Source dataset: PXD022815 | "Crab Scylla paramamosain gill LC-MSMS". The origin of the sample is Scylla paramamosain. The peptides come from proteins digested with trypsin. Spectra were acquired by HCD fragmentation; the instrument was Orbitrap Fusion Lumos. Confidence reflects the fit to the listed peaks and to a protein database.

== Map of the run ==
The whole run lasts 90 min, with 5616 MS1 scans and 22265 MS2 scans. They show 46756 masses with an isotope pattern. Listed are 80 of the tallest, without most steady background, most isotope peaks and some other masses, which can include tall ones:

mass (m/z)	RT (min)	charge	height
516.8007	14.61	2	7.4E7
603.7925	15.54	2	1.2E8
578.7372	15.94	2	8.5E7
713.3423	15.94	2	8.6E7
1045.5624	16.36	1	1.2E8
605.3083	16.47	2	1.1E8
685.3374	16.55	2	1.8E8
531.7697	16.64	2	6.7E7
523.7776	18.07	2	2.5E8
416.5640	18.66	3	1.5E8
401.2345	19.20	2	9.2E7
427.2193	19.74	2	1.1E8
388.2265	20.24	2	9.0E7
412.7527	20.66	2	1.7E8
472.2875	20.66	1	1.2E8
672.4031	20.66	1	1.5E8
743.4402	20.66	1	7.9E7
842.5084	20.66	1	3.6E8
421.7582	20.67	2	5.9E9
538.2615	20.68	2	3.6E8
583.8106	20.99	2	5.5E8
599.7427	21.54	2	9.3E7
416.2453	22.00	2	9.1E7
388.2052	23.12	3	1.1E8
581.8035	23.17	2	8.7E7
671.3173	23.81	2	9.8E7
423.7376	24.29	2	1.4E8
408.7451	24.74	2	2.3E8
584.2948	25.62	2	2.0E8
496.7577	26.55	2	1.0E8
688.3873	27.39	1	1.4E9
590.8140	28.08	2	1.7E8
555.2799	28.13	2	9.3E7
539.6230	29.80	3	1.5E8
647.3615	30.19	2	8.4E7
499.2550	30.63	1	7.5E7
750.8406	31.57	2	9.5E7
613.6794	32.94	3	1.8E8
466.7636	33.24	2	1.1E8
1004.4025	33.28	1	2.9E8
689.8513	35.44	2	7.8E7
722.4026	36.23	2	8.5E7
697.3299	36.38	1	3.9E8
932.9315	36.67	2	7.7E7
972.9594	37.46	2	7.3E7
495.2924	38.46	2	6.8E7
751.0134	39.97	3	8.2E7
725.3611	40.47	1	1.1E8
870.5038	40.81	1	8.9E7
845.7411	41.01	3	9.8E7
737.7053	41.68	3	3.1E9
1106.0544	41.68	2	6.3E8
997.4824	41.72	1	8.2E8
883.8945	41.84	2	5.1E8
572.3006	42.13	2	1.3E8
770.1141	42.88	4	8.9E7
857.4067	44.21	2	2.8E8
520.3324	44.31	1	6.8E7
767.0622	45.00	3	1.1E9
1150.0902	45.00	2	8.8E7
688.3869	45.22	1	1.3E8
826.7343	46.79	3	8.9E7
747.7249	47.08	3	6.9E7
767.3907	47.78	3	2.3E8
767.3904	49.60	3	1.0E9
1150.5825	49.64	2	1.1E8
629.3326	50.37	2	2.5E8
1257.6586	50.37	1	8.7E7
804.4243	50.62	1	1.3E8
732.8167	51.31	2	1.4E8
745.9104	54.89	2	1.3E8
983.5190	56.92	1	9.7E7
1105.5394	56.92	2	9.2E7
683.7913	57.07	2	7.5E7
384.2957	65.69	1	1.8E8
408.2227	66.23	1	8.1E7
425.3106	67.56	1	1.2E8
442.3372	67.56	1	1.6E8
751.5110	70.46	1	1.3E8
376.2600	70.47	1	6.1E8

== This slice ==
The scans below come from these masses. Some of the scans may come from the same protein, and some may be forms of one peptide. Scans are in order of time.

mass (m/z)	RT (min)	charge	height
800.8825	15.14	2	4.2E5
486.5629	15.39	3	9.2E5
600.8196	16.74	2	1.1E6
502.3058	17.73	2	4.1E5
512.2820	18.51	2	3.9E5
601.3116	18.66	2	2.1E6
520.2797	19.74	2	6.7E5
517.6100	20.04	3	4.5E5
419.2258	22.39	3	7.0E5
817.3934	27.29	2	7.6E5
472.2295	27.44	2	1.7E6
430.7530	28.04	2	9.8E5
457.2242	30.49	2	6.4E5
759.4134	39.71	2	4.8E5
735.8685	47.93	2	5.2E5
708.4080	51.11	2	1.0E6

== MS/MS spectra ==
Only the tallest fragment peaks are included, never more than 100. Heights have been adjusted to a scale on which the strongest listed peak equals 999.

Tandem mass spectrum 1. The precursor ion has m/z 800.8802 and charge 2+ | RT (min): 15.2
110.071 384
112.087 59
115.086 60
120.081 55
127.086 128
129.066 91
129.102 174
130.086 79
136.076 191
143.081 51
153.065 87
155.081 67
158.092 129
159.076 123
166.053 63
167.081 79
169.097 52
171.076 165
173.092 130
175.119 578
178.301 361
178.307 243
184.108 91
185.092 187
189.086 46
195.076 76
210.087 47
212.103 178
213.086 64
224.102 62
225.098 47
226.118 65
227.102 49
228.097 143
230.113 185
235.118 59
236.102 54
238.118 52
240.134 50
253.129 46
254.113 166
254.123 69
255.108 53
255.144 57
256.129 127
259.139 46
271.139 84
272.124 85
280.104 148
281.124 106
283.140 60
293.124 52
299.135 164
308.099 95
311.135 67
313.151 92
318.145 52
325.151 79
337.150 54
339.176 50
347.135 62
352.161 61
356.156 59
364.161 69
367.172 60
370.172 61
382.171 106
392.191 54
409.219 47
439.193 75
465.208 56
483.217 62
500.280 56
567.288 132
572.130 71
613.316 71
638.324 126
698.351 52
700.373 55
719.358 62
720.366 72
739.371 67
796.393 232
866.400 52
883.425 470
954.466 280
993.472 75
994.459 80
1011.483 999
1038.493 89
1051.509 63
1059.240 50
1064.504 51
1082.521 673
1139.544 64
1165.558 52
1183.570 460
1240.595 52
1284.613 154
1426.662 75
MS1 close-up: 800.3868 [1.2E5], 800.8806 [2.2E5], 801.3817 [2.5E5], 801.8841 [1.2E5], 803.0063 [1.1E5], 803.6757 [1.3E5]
Plausible peptides:
#1 AGTSTTAGASGTAGTSFR (99%)
Protein: Cuticle protein (O3P69_008591, A0AAW0SM22)
Peak assignments: 175.12 y1, 409.22 y3, 567.29 y5, 638.32 y6, 739.37 y7, 796.39 y8, 883.43 y9, 954.47 y10, 1011.48 y11, 1082.52 y12, 1183.57 y13, 1284.61 y14, 129.07 b2, 230.11 b3, 158.09 y1-17, 392.19 y3-17, 866.40 y9-17, 993.47 y11-18, 994.46 y11-17, 1064.50 y12-18, 1165.56 y13-18, 212.10 b3-18, 299.14 b4-18, 155.08 TA-18 internal, 159.08 GT internal, 171.08 TS-18 internal, 173.09 TA internal, 189.09 TS internal, 112.09 imm. R-17, 120.08 imm. F

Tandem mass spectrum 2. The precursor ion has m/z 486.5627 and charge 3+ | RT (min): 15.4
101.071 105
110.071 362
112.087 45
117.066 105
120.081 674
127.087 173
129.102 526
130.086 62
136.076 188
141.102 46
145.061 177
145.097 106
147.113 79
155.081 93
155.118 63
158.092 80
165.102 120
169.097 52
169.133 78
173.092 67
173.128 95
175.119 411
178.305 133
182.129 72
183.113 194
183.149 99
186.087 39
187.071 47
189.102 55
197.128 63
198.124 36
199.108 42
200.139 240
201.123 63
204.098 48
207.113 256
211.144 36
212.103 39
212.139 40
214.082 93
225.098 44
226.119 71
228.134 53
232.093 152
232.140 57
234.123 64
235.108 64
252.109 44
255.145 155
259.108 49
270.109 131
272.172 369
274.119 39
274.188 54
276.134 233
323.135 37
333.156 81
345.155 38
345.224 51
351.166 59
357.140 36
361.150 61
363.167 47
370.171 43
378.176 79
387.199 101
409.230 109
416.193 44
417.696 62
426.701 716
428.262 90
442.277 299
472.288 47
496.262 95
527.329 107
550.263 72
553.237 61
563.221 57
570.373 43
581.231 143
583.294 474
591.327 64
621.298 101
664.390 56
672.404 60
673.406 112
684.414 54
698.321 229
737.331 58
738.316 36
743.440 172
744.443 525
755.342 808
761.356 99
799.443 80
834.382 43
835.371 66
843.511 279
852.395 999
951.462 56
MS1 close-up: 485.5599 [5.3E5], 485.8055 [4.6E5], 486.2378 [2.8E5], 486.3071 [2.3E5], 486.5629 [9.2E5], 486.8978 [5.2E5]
Plausible peptides:
#1 SGSFQVPGDSSHPR (99%)
Protein: Beta-galactosidase (O3P69_016055, A0AAW0TC69)
Peak assignments: 175.12 y1, 272.17 y2, 409.23 y3, 496.26 y4, 583.29 y5, 698.32 y6, 755.34 y7, 378.18 y7^2, 852.40 y8, 426.70 y8^2, 951.46 y9, 145.06 b2, 232.09 b3, 158.09 y1-17, 255.15 y2-17, 737.33 y7-18, 738.32 y7-17, 834.38 y8-18, 835.37 y8-17, 417.70 y8-18^2, 214.08 b3-18, 361.15 b4-18, 117.07 a2, 204.10 a3, 127.09 PG-28 internal, 155.08 PG internal, 169.13 VP-28 internal, 197.13 VP internal, 200.14 QV-28 internal, 207.11 SF-28 internal, 225.10 SH internal, 228.13 QV internal, 235.11 SF internal, 270.11 PGD internal, 276.13 FQ internal, 345.16 SFQ-18 internal, 357.14 PGDS internal, 363.17 SFQ internal, 581.23 PGDSSH internal, 101.07 imm. Q, 110.07 imm. H, 112.09 imm. R-17, 120.08 imm. F

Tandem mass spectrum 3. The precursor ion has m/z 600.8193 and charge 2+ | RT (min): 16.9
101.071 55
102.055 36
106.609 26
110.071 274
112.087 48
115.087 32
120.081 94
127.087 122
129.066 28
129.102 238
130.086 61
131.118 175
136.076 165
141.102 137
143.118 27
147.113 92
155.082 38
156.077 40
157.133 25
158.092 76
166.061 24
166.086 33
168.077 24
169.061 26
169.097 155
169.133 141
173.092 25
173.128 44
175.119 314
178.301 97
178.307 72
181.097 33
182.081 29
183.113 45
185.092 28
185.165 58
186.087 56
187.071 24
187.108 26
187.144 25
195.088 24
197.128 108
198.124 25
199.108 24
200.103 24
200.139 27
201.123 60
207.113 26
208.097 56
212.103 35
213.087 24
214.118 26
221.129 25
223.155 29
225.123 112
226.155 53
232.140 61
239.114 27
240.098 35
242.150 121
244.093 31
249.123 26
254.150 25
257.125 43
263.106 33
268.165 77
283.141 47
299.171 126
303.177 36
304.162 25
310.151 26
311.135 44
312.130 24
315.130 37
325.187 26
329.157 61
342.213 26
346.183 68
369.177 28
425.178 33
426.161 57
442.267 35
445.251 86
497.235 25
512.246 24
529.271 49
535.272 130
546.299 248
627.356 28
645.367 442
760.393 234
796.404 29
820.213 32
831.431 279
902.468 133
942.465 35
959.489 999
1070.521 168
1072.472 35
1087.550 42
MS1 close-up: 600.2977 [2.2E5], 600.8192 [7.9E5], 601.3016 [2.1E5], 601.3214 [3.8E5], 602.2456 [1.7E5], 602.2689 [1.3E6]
Plausible peptides:
#1 IQGAADVTVNGR (99%)
Protein: Carboxylic ester hydrolase (O3P69_002067, A0AAW0V6S4)
Peak assignments: 175.12 y1, 232.14 y2, 346.18 y3, 445.25 y4, 546.30 y5, 645.37 y6, 760.39 y7, 831.43 y8, 902.47 y9, 959.49 y10, 1087.55 y11, 242.15 b2, 299.17 b3, 158.09 y1-17, 329.16 y3-17, 529.27 y5-17, 627.36 y6-18, 942.47 y10-17, 1070.52 y11-17, 535.27 y11-18^2, 225.12 b2-17, 129.07 GA internal, 173.13 VT-28 internal, 183.11 VT-18 internal, 186.09 QG internal, 187.07 AD internal, 200.10 GAA internal, 201.12 VT internal, 214.12 VN internal, 257.13 QGA internal, 315.13 GAAD internal, 101.07 imm. Q, 112.09 imm. R-17

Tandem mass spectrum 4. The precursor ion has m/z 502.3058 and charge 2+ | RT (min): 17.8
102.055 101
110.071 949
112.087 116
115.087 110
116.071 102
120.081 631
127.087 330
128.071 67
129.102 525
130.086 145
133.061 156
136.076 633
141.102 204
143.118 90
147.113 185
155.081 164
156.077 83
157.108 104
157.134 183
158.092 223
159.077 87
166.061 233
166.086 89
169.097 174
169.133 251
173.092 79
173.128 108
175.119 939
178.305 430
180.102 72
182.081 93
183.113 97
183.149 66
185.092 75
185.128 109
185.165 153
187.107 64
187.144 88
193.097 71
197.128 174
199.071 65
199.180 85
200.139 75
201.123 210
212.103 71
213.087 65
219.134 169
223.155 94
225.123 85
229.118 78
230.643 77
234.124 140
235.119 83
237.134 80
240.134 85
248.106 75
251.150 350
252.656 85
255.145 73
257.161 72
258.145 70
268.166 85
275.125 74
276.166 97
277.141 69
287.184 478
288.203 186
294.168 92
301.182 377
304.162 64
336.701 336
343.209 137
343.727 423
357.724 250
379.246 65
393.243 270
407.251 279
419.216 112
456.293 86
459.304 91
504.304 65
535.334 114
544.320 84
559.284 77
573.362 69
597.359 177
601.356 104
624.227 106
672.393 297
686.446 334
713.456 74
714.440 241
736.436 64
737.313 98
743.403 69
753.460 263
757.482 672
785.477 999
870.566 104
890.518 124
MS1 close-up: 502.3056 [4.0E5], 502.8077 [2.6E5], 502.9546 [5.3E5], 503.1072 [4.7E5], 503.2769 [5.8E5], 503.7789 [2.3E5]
Plausible peptides:
#1 IHRPPIALS (99%)
Protein: Large ribosomal subunit protein eL18 (O3P69_004896, A0AAW0UBG5)
Peak assignments: 219.13 y2, 597.36 y6, 753.46 y7, 890.52 y8, 251.15 b2, 407.25 b3, 504.30 b4, 252.66 b4^2, 601.36 b5, 301.18 b5^2, 714.44 b6, 357.72 b6^2, 785.48 b7, 393.24 b7^2, 201.12 y2-18, 736.44 y7-17, 223.16 a2, 573.36 a5, 686.45 a6, 757.48 a7, 110.07 imm. H, 112.09 imm. R-17

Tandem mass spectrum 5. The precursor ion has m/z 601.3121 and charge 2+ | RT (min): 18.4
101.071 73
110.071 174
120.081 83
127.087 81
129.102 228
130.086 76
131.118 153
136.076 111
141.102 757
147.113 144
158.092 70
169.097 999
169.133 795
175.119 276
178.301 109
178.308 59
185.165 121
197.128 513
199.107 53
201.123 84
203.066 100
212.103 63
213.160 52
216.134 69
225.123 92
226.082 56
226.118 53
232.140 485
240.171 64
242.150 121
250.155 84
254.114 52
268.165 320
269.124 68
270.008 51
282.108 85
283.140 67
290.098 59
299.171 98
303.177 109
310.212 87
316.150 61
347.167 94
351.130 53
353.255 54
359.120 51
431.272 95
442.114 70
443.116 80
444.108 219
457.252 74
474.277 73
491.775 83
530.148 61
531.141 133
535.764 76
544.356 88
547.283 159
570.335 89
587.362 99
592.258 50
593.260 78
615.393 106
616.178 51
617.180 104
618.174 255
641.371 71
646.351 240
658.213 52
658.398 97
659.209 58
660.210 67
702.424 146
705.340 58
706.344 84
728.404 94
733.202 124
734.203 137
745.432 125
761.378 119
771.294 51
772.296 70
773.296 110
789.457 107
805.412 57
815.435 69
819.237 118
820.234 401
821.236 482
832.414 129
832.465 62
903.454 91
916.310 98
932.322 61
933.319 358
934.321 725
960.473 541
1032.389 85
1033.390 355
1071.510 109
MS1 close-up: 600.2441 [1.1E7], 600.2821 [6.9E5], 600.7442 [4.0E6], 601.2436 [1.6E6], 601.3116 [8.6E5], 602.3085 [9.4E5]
Compared with scan 3, the neutral mass is about 0.99 Da heavier. Recurring here: scan 3's b2, b3, y1 and y2. Shifted by that mass: scan 3's y3 to 347.17, y5 to 547.28, y6 to 646.35, y7 to 761.38, y8 to 832.41.
Plausible peptides:
#1 IQGAADVTVN[Deamidated]GR (99%)
Protein: Carboxylic ester hydrolase (O3P69_002067, A0AAW0V6S4)
Peak assignments: 175.12 y1, 232.14 y2, 347.17 y3, 547.28 y5, 646.35 y6, 761.38 y7, 832.41 y8, 903.45 y9, 960.47 y10, 242.15 b2, 299.17 b3, 158.09 y1-17, 1071.51 y11-17, 535.76 y11-18^2, 225.12 b2-17, 101.07 imm. Q

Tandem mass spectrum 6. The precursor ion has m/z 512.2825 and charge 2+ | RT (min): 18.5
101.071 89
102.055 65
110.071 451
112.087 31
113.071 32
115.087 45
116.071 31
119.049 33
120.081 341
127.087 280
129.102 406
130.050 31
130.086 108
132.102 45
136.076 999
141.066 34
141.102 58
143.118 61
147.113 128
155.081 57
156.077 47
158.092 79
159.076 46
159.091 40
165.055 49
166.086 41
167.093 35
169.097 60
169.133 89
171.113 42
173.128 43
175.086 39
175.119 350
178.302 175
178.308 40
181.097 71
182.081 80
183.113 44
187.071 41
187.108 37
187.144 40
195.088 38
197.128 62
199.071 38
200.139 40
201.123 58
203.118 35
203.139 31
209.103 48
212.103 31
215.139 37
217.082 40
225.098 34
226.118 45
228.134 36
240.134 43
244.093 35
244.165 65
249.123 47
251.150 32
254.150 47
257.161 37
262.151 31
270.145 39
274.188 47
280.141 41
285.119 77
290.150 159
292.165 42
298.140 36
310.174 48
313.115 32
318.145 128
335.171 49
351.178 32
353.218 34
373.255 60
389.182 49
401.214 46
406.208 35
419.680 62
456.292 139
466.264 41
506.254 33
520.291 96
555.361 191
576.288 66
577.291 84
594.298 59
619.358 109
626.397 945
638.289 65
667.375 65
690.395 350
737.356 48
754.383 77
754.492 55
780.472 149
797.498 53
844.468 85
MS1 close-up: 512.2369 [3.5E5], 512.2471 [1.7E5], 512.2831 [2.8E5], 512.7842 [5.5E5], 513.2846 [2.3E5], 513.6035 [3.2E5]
Plausible peptides:
#1 AHAAATAVQAL (50%)
Protein: MICOS complex subunit MIC60 (O3P69_009460, A0AAW0SUN8), if the peptide is right
Peak assignments: 132.10 y1, 203.14 y2, 209.10 b2, 280.14 b3, 351.18 b4, 594.30 b7, 576.29 b7-18, 101.07 imm. Q, 110.07 imm. H

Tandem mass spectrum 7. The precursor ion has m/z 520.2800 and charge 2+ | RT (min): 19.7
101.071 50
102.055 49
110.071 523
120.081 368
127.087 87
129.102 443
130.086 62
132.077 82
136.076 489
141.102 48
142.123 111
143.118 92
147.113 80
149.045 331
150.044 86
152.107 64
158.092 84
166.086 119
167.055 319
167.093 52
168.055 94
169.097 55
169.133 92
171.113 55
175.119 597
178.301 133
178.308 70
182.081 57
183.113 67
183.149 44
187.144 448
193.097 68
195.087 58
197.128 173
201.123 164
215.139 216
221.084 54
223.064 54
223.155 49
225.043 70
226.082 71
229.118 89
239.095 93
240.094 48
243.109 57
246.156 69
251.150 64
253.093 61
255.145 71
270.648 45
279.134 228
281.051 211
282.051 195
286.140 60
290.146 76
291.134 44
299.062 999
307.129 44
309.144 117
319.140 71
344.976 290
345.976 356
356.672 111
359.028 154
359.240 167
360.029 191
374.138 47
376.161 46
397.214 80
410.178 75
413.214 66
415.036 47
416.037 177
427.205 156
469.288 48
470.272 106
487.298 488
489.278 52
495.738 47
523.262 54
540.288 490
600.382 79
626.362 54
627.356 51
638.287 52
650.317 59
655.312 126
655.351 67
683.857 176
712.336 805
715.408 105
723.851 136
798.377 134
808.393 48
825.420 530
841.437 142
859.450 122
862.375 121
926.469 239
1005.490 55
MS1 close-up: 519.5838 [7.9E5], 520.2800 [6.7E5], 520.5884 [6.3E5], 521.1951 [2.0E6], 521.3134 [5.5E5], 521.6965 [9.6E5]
Plausible peptides:
#1 LTLGDIHDR (99%)
Protein: Beta-galactosidase (O3P69_016055, A0AAW0TC69)
Peak assignments: 175.12 y1, 290.15 y2, 427.21 y3, 540.29 y4, 270.65 y4^2, 655.31 y5, 712.34 y6, 356.67 y6^2, 825.42 y7, 413.21 y7^2, 926.47 y8, 215.14 b2, 158.09 y1-17, 410.18 y3-17, 523.26 y4-17, 638.29 y5-17, 808.39 y7-17, 197.13 b2-18, 187.14 a2, 286.14 LGD internal, 110.07 imm. H

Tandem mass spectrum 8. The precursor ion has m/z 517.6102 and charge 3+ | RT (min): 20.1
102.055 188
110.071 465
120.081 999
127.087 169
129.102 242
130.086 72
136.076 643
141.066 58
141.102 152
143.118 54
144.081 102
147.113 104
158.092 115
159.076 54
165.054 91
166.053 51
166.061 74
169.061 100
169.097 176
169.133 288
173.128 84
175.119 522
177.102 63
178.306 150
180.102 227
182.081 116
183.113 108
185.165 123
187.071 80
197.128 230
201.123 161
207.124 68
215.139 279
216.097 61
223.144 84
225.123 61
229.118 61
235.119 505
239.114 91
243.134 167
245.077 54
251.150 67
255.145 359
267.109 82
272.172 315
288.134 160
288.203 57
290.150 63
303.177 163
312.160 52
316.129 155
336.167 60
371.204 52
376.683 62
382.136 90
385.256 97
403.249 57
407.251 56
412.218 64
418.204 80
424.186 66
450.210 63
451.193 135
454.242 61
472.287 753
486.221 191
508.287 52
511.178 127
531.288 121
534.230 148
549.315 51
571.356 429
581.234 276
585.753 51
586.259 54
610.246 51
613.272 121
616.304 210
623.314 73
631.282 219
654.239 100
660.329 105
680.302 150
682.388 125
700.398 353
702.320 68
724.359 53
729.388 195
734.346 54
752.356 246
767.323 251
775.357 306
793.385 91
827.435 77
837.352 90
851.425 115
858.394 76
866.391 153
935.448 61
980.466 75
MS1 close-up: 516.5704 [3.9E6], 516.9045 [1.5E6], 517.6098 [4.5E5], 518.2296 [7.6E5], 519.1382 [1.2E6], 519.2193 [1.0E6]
Plausible peptides:
#1 KLHEDEVEVSLPR (99%)
Protein: Serpin domain-containing protein (O3P69_015334, A0AAW0T4Z8)
Peak assignments: 175.12 y1, 272.17 y2, 385.26 y3, 472.29 y4, 571.36 y5, 700.40 y6, 508.29 b4, 623.31 b5, 312.16 b5^2, 752.36 b6, 376.68 b6^2, 851.43 b7, 980.47 b8, 158.09 y1-17, 255.15 y2-17, 682.39 y6-18, 734.35 b6-18, 724.36 a6, 382.14 HED internal, 511.18 HEDE internal, 102.06 imm. E, 110.07 imm. H

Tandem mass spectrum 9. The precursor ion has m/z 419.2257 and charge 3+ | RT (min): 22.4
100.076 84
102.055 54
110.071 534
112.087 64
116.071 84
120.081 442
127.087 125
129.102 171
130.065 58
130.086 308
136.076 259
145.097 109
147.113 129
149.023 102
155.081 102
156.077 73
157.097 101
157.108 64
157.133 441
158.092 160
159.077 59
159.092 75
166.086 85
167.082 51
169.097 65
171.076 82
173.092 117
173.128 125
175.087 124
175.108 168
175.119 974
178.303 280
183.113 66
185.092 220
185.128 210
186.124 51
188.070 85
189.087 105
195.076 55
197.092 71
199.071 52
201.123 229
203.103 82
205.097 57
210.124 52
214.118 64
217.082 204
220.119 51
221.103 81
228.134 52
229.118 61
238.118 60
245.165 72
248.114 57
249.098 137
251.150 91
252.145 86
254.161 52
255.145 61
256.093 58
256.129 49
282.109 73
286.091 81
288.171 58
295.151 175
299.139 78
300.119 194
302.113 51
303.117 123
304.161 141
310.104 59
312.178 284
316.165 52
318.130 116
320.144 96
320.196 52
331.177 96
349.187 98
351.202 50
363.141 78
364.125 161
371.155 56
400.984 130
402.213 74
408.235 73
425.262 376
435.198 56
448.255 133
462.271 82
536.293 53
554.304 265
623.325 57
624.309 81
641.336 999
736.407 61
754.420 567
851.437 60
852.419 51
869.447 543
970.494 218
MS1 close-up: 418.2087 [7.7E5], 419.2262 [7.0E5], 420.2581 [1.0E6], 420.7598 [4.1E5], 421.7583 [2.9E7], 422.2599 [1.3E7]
Plausible peptides:
#1 LATTDLSELHR (99%)
Protein: Serpin domain-containing protein (O3P69_015334, A0AAW0T4Z8)
Peak assignments: 175.12 y1, 312.18 y2, 425.26 y3, 554.30 y4, 641.34 y5, 754.42 y6, 869.45 y7, 970.49 y8, 185.13 b2, 157.11 y1-18, 158.09 y1-17, 295.15 y2-17, 408.24 y3-17, 536.29 y4-18, 623.33 y5-18, 624.31 y5-17, 736.41 y6-18, 851.44 y7-18, 852.42 y7-17, 157.13 a2, 145.10 AT-28 internal, 155.08 AT-18 internal, 173.09 AT internal, 173.13 LS-28 internal, 175.11 TT-28 internal, 183.11 LS-18 internal, 185.09 TT-18 internal, 189.09 TD-28 internal, 199.07 TD-18 internal, 201.12 LS internal, 203.10 TT internal, 217.08 TD internal, 229.12 DL internal, 251.15 LH internal, 300.12 TTD-18 internal, 318.13 TTD internal, 102.06 imm. E, 110.07 imm. H, 112.09 imm. R-17

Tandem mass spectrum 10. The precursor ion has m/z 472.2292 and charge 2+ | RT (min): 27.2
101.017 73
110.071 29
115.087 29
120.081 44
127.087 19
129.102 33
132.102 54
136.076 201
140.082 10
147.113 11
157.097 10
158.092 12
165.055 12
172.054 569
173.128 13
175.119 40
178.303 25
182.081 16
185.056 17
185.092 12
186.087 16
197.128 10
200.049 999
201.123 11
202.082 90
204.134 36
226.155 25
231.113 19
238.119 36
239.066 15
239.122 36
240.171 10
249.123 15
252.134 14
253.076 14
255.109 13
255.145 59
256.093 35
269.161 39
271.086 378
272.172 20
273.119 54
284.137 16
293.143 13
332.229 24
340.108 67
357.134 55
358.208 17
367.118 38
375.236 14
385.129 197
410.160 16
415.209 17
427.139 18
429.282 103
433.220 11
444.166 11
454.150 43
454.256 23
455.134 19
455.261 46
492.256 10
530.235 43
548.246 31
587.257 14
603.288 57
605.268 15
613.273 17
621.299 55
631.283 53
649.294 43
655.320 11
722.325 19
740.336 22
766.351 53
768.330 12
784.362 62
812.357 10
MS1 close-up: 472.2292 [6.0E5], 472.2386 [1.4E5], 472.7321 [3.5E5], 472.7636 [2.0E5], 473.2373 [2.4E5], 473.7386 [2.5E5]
Plausible peptides:
#1 EFRDTYL (30%)
Protein: 40S ribosomal protein S7 (O3P69_019265, A0AAW0SW28), if the peptide is right
Peak assignments: 132.10 y1, 433.22 b3, 548.25 b4, 649.29 b5, 812.36 b6, 415.21 b3-18, 530.24 b4-18, 631.28 b5-18, 249.12 a2, 621.30 a5, 784.36 a6, 120.08 imm. F, 136.08 imm. Y

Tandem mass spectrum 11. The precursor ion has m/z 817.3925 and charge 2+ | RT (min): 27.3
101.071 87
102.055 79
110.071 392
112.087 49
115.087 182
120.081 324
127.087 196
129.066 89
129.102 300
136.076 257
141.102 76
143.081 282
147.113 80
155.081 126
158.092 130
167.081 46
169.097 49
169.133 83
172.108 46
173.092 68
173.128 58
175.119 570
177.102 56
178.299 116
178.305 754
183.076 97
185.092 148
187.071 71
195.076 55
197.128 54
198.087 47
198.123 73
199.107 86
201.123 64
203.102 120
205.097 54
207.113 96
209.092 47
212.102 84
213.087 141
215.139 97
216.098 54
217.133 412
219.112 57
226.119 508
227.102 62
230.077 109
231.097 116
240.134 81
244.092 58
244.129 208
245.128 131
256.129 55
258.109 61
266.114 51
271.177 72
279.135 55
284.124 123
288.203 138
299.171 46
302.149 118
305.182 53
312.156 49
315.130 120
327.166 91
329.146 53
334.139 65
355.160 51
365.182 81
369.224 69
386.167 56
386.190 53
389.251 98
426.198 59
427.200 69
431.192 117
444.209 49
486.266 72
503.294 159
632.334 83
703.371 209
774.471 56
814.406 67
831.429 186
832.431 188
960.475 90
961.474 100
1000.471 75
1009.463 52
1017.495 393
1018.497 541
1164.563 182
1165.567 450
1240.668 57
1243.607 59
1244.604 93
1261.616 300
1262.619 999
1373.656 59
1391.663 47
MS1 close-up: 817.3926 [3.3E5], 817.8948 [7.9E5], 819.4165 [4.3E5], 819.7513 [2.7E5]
Plausible peptides:
#1 AATEPFGEQAENTIR (99%)
Protein: carbonyl reductase (NADPH) (O3P69_012113, A0AAW0TEV2)
Peak assignments: 175.12 y1, 288.20 y2, 389.25 y3, 503.29 y4, 632.33 y5, 703.37 y6, 831.43 y7, 960.48 y8, 1017.50 y9, 1164.56 y10, 1261.62 y11, 143.08 b2, 244.13 b3, 158.09 y1-17, 271.18 y2-17, 486.27 y4-17, 814.41 y7-17, 1000.47 y9-17, 1243.61 y11-18, 226.12 b3-18, 355.16 b4-18, 115.09 a2, 302.15 PFG internal, 315.13 GEQ internal, 329.15 EQA internal, 334.14 FGE internal, 386.17 GEQA internal, 431.19 EPFG internal, 101.07 imm. Q, 102.06 imm. E, 112.09 imm. R-17, 120.08 imm. F, 832.43 y7 13C, 961.47 y8 13C

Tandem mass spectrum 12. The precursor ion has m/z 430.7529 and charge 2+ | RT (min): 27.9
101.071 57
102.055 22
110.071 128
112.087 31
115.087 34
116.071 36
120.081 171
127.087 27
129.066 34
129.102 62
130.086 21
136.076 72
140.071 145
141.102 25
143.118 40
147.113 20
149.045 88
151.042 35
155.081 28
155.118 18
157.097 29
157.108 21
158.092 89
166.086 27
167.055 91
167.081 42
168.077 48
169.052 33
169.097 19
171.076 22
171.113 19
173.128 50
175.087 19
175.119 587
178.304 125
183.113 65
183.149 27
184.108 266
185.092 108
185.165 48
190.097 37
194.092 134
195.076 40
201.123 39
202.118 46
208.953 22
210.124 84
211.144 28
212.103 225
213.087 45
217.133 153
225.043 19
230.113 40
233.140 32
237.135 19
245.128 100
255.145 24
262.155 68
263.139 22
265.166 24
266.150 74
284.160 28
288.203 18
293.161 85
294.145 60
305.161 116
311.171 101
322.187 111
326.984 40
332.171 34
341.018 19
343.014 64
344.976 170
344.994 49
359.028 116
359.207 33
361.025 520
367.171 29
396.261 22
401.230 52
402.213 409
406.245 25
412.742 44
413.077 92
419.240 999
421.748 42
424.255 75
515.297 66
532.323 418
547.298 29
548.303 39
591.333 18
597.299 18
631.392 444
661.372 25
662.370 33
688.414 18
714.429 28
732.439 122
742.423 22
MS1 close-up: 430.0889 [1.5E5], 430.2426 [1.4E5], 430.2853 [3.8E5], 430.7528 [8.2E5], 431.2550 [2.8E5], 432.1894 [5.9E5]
Plausible peptides:
#1 QTVLPFR (99%)
Protein: Beta-galactosidase (O3P69_016055, A0AAW0TC69)
Peak assignments: 175.12 y1, 322.19 y2, 419.24 y3, 532.32 y4, 631.39 y5, 732.44 y6, 230.11 b2, 157.11 y1-18, 158.09 y1-17, 305.16 y2-17, 401.23 y3-18, 402.21 y3-17, 515.30 y4-17, 714.43 y6-18, 212.10 b2-18, 213.09 b2-17, 311.17 b3-18, 424.26 b4-18, 101.07 a1, 202.12 a2, 421.75 precursor-18^2, 173.13 TV-28 internal, 183.11 TV-18 internal, 183.15 LP-28 internal, 201.12 TV internal, 211.14 LP internal, 217.13 PF-28 internal, 245.13 PF internal, 112.09 imm. R-17, 120.08 imm. F

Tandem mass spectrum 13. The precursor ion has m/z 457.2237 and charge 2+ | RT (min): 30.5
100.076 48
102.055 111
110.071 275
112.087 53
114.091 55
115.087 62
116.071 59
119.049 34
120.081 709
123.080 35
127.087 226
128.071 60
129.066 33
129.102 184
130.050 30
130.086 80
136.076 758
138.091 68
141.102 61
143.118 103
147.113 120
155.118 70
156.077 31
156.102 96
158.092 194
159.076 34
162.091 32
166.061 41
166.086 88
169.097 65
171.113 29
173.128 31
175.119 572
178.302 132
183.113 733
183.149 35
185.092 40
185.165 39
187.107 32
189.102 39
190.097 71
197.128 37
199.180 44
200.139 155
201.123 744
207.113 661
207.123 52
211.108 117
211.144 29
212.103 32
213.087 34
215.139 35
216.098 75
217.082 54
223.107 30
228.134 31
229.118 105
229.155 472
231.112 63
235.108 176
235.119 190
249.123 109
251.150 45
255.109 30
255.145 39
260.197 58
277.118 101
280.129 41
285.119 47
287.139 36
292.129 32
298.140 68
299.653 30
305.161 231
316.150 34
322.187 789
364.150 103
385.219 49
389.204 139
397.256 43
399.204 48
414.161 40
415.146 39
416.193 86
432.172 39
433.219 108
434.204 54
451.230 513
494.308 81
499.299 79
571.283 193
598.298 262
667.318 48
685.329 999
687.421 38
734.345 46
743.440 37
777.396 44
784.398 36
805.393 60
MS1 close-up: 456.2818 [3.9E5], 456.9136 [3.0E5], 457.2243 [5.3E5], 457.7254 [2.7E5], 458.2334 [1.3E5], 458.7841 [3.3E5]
Plausible peptides:
#1 EVSFEFR (99%)
Protein: 40S ribosomal protein S7 (O3P69_019265, A0AAW0SW28)
Peak assignments: 175.12 y1, 322.19 y2, 451.23 y3, 598.30 y4, 299.65 y4^2, 685.33 y5, 784.40 y6, 229.12 b2, 316.15 b3, 158.09 y1-17, 305.16 y2-17, 433.22 y3-18, 434.20 y3-17, 667.32 y5-18, 211.11 b2-18, 298.14 b3-18, 102.06 a1, 201.12 a2, 169.10 VS-18 internal, 187.11 VS internal, 207.11 SF-28 internal, 235.11 SF internal, 249.12 FE-28 internal, 277.12 FE internal, 364.15 SFE internal, 112.09 imm. R-17, 120.08 imm. F

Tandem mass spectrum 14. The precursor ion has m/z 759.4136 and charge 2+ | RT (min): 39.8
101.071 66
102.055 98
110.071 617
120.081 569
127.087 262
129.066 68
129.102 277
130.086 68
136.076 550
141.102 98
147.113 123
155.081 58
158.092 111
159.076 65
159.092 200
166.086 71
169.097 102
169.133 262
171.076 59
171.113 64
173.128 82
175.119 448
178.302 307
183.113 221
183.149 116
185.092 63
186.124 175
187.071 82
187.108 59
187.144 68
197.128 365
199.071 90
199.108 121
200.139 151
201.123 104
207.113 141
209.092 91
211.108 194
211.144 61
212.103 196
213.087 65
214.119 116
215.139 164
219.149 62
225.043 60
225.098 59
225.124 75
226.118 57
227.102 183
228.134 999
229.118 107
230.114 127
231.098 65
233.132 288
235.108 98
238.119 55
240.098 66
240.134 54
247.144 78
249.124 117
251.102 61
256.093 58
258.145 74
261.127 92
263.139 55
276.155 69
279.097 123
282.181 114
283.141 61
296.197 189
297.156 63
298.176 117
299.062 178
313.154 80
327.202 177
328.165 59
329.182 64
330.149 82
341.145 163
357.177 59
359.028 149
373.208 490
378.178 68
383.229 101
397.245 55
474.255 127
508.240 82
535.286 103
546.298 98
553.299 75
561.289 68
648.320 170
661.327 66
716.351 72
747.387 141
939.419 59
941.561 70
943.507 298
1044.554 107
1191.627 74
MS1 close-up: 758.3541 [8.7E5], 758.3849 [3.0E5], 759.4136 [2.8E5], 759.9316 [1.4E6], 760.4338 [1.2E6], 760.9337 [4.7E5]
Plausible peptides:
#1 LNVFTPVVSSTPEK (99%)
Protein: Carboxylic ester hydrolase (O3P69_002067, A0AAW0V6S4)
Peak assignments: 147.11 y1, 276.16 y2, 373.21 y3, 474.26 y4, 561.29 y5, 648.32 y6, 747.39 y7, 943.51 y9, 1191.63 y11, 228.13 b2, 327.20 b3, 129.10 y1-18, 130.09 y1-17, 258.15 y2-18, 211.11 b2-17, 200.14 a2, 296.20 PVV internal, 298.18 TPV internal, 383.23 PVVS internal, 397.25 TPVV internal, 102.06 imm. E, 120.08 imm. F

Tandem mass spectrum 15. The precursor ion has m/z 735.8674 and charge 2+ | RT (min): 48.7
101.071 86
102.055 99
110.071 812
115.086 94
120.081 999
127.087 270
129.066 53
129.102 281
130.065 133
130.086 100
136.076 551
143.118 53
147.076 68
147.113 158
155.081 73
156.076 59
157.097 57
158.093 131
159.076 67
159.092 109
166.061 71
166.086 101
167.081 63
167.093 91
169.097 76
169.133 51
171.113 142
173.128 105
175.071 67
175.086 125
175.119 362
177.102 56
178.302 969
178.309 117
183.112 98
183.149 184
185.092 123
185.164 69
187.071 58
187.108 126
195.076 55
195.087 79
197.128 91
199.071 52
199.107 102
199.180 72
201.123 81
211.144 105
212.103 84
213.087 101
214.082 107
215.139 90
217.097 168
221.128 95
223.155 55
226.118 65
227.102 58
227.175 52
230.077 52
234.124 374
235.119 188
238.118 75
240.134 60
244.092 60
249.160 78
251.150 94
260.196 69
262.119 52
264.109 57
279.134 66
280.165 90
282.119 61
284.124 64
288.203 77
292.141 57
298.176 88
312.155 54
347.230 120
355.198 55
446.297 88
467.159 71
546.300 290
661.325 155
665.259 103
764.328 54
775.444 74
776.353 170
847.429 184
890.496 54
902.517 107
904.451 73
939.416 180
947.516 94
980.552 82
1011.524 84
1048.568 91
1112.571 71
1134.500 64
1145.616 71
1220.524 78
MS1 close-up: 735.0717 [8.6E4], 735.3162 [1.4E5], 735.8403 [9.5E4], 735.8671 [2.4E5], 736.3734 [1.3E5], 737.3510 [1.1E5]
Plausible peptides:
#1 NFPTGFM[Oxidation]DVVSIK (99%)
Protein: 40S ribosomal protein S4 (O3P69_003329, A0AAW0ULN2)
Peak assignments: 147.11 y1, 260.20 y2, 347.23 y3, 446.30 y4, 1011.52 y9, 1112.57 y10, 262.12 b2, 129.10 y1-18, 130.09 y1-17, 890.50 y8-64, 947.52 y9-64, 1048.57 y10-64, 1145.62 y11-64, 234.12 a2, 120.08 imm. F

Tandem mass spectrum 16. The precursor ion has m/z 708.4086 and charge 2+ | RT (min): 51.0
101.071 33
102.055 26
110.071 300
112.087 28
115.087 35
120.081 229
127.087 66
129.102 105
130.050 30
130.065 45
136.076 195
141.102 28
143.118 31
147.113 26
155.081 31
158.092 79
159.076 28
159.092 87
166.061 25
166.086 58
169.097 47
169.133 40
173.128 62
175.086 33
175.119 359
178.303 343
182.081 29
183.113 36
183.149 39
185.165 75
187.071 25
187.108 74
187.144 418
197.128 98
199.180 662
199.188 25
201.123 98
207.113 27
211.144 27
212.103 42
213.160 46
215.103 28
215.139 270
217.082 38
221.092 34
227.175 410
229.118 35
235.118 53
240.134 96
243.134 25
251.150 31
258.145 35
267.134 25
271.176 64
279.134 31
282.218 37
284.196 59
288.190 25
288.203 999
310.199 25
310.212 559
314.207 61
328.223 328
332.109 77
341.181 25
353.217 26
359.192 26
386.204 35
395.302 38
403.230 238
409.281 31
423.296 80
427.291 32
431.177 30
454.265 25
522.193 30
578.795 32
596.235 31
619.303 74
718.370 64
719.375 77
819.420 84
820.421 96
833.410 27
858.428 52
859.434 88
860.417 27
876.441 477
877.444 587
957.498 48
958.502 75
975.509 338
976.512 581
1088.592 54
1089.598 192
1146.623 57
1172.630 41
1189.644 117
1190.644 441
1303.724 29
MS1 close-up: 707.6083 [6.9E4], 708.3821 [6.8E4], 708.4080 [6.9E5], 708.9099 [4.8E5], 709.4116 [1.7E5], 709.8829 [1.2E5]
Plausible peptides:
#1 IITIVGTVTDDLR (99%)
Protein: Large ribosomal subunit protein eL18 (O3P69_004896, A0AAW0UBG5)
Peak assignments: 175.12 y1, 288.20 y2, 403.23 y3, 619.30 y5, 718.37 y6, 819.42 y7, 876.44 y8, 975.51 y9, 1088.59 y10, 1189.64 y11, 227.18 b2, 328.22 b3, 158.09 y1-17, 271.18 y2-17, 386.20 y3-17, 858.43 y8-18, 957.50 y9-18, 310.21 b3-18, 423.30 b4-18, 199.18 a2, 159.08 GT internal, 173.13 TV-28 internal, 183.11 TV-18 internal, 185.17 IV-28 internal, 187.14 IT-28 internal, 197.13 IT-18 internal, 201.12 TV internal, 213.16 IV internal, 215.14 IT internal, 217.08 TD internal, 229.12 DL internal, 240.13 VGT-18 internal, 258.15 VGT internal, 314.21 TIV internal, 332.11 TDD internal, 359.19 GTVT internal, 427.29 ITIV internal, 431.18 VTDD internal, 112.09 imm. R-17

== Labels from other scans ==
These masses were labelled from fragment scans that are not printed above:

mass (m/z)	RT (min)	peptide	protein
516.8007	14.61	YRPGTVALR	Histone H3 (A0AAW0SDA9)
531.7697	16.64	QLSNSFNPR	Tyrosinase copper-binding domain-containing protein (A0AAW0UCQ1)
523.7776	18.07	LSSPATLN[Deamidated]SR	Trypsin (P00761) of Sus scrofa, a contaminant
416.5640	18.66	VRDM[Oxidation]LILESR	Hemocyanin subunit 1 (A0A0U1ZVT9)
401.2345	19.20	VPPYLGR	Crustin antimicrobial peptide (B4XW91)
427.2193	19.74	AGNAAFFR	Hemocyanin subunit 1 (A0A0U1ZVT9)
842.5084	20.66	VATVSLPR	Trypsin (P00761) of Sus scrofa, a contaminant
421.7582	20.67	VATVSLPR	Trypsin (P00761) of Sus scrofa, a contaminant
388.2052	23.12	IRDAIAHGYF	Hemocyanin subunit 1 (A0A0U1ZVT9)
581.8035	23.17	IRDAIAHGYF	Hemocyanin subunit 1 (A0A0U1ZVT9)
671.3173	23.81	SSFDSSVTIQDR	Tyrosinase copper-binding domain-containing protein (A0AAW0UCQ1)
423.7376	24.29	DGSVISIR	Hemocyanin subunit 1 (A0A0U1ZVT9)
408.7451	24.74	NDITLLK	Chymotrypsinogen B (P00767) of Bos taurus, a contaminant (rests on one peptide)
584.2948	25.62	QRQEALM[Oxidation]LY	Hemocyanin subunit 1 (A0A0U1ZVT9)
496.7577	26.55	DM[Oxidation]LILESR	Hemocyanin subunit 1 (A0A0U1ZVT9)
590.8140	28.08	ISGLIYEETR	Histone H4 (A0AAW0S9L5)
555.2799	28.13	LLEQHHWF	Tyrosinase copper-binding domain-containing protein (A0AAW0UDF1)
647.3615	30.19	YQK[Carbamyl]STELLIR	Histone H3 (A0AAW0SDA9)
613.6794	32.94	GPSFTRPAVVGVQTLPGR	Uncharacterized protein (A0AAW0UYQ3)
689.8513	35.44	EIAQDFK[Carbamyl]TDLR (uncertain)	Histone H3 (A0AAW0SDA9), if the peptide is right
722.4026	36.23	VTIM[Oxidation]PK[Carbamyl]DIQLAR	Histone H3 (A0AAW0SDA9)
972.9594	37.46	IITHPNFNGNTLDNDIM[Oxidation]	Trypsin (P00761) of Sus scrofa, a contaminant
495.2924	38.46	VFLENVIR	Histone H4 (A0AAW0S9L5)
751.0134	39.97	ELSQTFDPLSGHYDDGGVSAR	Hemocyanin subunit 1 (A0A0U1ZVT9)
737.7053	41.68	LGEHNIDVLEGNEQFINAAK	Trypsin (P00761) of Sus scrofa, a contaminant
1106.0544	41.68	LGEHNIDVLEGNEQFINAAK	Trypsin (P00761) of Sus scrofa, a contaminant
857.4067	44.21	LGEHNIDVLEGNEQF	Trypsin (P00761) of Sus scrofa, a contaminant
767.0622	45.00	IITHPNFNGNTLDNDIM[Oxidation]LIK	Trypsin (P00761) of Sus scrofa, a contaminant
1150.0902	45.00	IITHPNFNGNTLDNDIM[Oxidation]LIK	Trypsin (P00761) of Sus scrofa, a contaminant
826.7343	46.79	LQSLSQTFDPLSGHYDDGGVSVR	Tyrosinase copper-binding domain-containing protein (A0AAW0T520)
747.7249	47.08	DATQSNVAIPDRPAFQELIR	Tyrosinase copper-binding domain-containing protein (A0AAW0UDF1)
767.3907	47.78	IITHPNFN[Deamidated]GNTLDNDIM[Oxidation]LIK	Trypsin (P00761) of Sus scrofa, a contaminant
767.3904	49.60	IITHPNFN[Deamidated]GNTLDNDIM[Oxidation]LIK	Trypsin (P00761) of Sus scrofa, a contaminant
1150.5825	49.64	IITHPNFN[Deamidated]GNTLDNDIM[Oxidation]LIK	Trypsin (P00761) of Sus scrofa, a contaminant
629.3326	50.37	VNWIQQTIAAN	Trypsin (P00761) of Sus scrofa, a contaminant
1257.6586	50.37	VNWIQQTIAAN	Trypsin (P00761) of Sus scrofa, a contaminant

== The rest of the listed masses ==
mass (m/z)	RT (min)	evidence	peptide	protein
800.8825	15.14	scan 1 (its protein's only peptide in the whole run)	AGTSTTAGASGTAGTSFR	Cuticle protein (A0AAW0SM22) (rests on one peptide)
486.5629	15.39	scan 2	SGSFQVPGDSSHPR	Beta-galactosidase (A0AAW0TC69)
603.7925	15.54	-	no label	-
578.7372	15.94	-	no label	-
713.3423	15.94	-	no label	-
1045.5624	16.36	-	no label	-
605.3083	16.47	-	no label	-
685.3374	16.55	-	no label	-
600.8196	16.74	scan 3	IQGAADVTVNGR	Carboxylic ester hydrolase (A0AAW0V6S4)
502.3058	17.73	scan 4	IHRPPIALS	Large ribosomal subunit protein eL18 (A0AAW0UBG5)
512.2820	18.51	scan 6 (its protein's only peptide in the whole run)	AHAAATAVQAL (uncertain)	MICOS complex subunit MIC60 (A0AAW0SUN8), if the peptide is right (rests on one peptide)
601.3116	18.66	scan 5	IQGAADVTVN[Deamidated]GR	Carboxylic ester hydrolase (A0AAW0V6S4)
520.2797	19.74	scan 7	LTLGDIHDR	Beta-galactosidase (A0AAW0TC69)
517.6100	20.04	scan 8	KLHEDEVEVSLPR	Serpin domain-containing protein (A0AAW0T4Z8)
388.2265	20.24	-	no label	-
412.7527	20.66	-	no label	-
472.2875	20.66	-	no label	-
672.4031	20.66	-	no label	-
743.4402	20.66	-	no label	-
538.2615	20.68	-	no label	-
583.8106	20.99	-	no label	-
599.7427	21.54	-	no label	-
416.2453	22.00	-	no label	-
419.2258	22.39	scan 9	LATTDLSELHR	Serpin domain-containing protein (A0AAW0T4Z8)
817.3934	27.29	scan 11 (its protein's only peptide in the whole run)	AATEPFGEQAENTIR	carbonyl reductase (NADPH) (A0AAW0TEV2) (rests on one peptide)
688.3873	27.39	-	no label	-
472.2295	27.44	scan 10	EFRDTYL (only a guess)	40S ribosomal protein S7 (A0AAW0SW28), if the peptide is right
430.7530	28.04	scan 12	QTVLPFR	Beta-galactosidase (A0AAW0TC69)
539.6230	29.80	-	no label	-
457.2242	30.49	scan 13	EVSFEFR	40S ribosomal protein S7 (A0AAW0SW28)
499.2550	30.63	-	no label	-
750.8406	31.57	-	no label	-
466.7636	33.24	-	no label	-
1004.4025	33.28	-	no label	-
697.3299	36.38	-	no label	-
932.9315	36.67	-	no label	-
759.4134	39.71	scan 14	LNVFTPVVSSTPEK	Carboxylic ester hydrolase (A0AAW0V6S4)
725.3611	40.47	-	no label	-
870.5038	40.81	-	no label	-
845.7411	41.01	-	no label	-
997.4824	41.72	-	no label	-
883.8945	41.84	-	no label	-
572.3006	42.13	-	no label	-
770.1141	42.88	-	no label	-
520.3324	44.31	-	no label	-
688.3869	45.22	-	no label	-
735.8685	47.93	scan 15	NFPTGFM[Oxidation]DVVSIK	40S ribosomal protein S4 (A0AAW0ULN2)
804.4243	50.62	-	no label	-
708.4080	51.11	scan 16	IITIVGTVTDDLR	Large ribosomal subunit protein eL18 (A0AAW0UBG5)
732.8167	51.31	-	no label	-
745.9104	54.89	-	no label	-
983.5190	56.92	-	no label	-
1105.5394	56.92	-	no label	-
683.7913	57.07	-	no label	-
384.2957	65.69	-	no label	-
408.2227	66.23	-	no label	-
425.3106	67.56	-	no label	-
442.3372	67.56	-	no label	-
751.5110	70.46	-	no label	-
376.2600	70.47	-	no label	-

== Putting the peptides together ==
- Scans 2, 7 and 12: 3 peptides of Beta-galactosidase (O3P69_016055, A0AAW0TC69). These scans cover residues 455-461, 468-476 and 590-603 of its 683 residues.
- Scans 3, 5 and 14: 2 peptides of Carboxylic ester hydrolase (O3P69_002067, A0AAW0V6S4). These scans cover residues 30-41 and 111-124 of its 584 residues.
- Scans 4 and 16: 2 peptides of Large ribosomal subunit protein eL18 (O3P69_004896, A0AAW0UBG5). These scans cover residues 56-64 and 79-91 of its 188 residues.
- Scans 8 and 9: 2 peptides of Serpin domain-containing protein (O3P69_015334, A0AAW0T4Z8). These scans cover residues 323-346 of its 460 residues.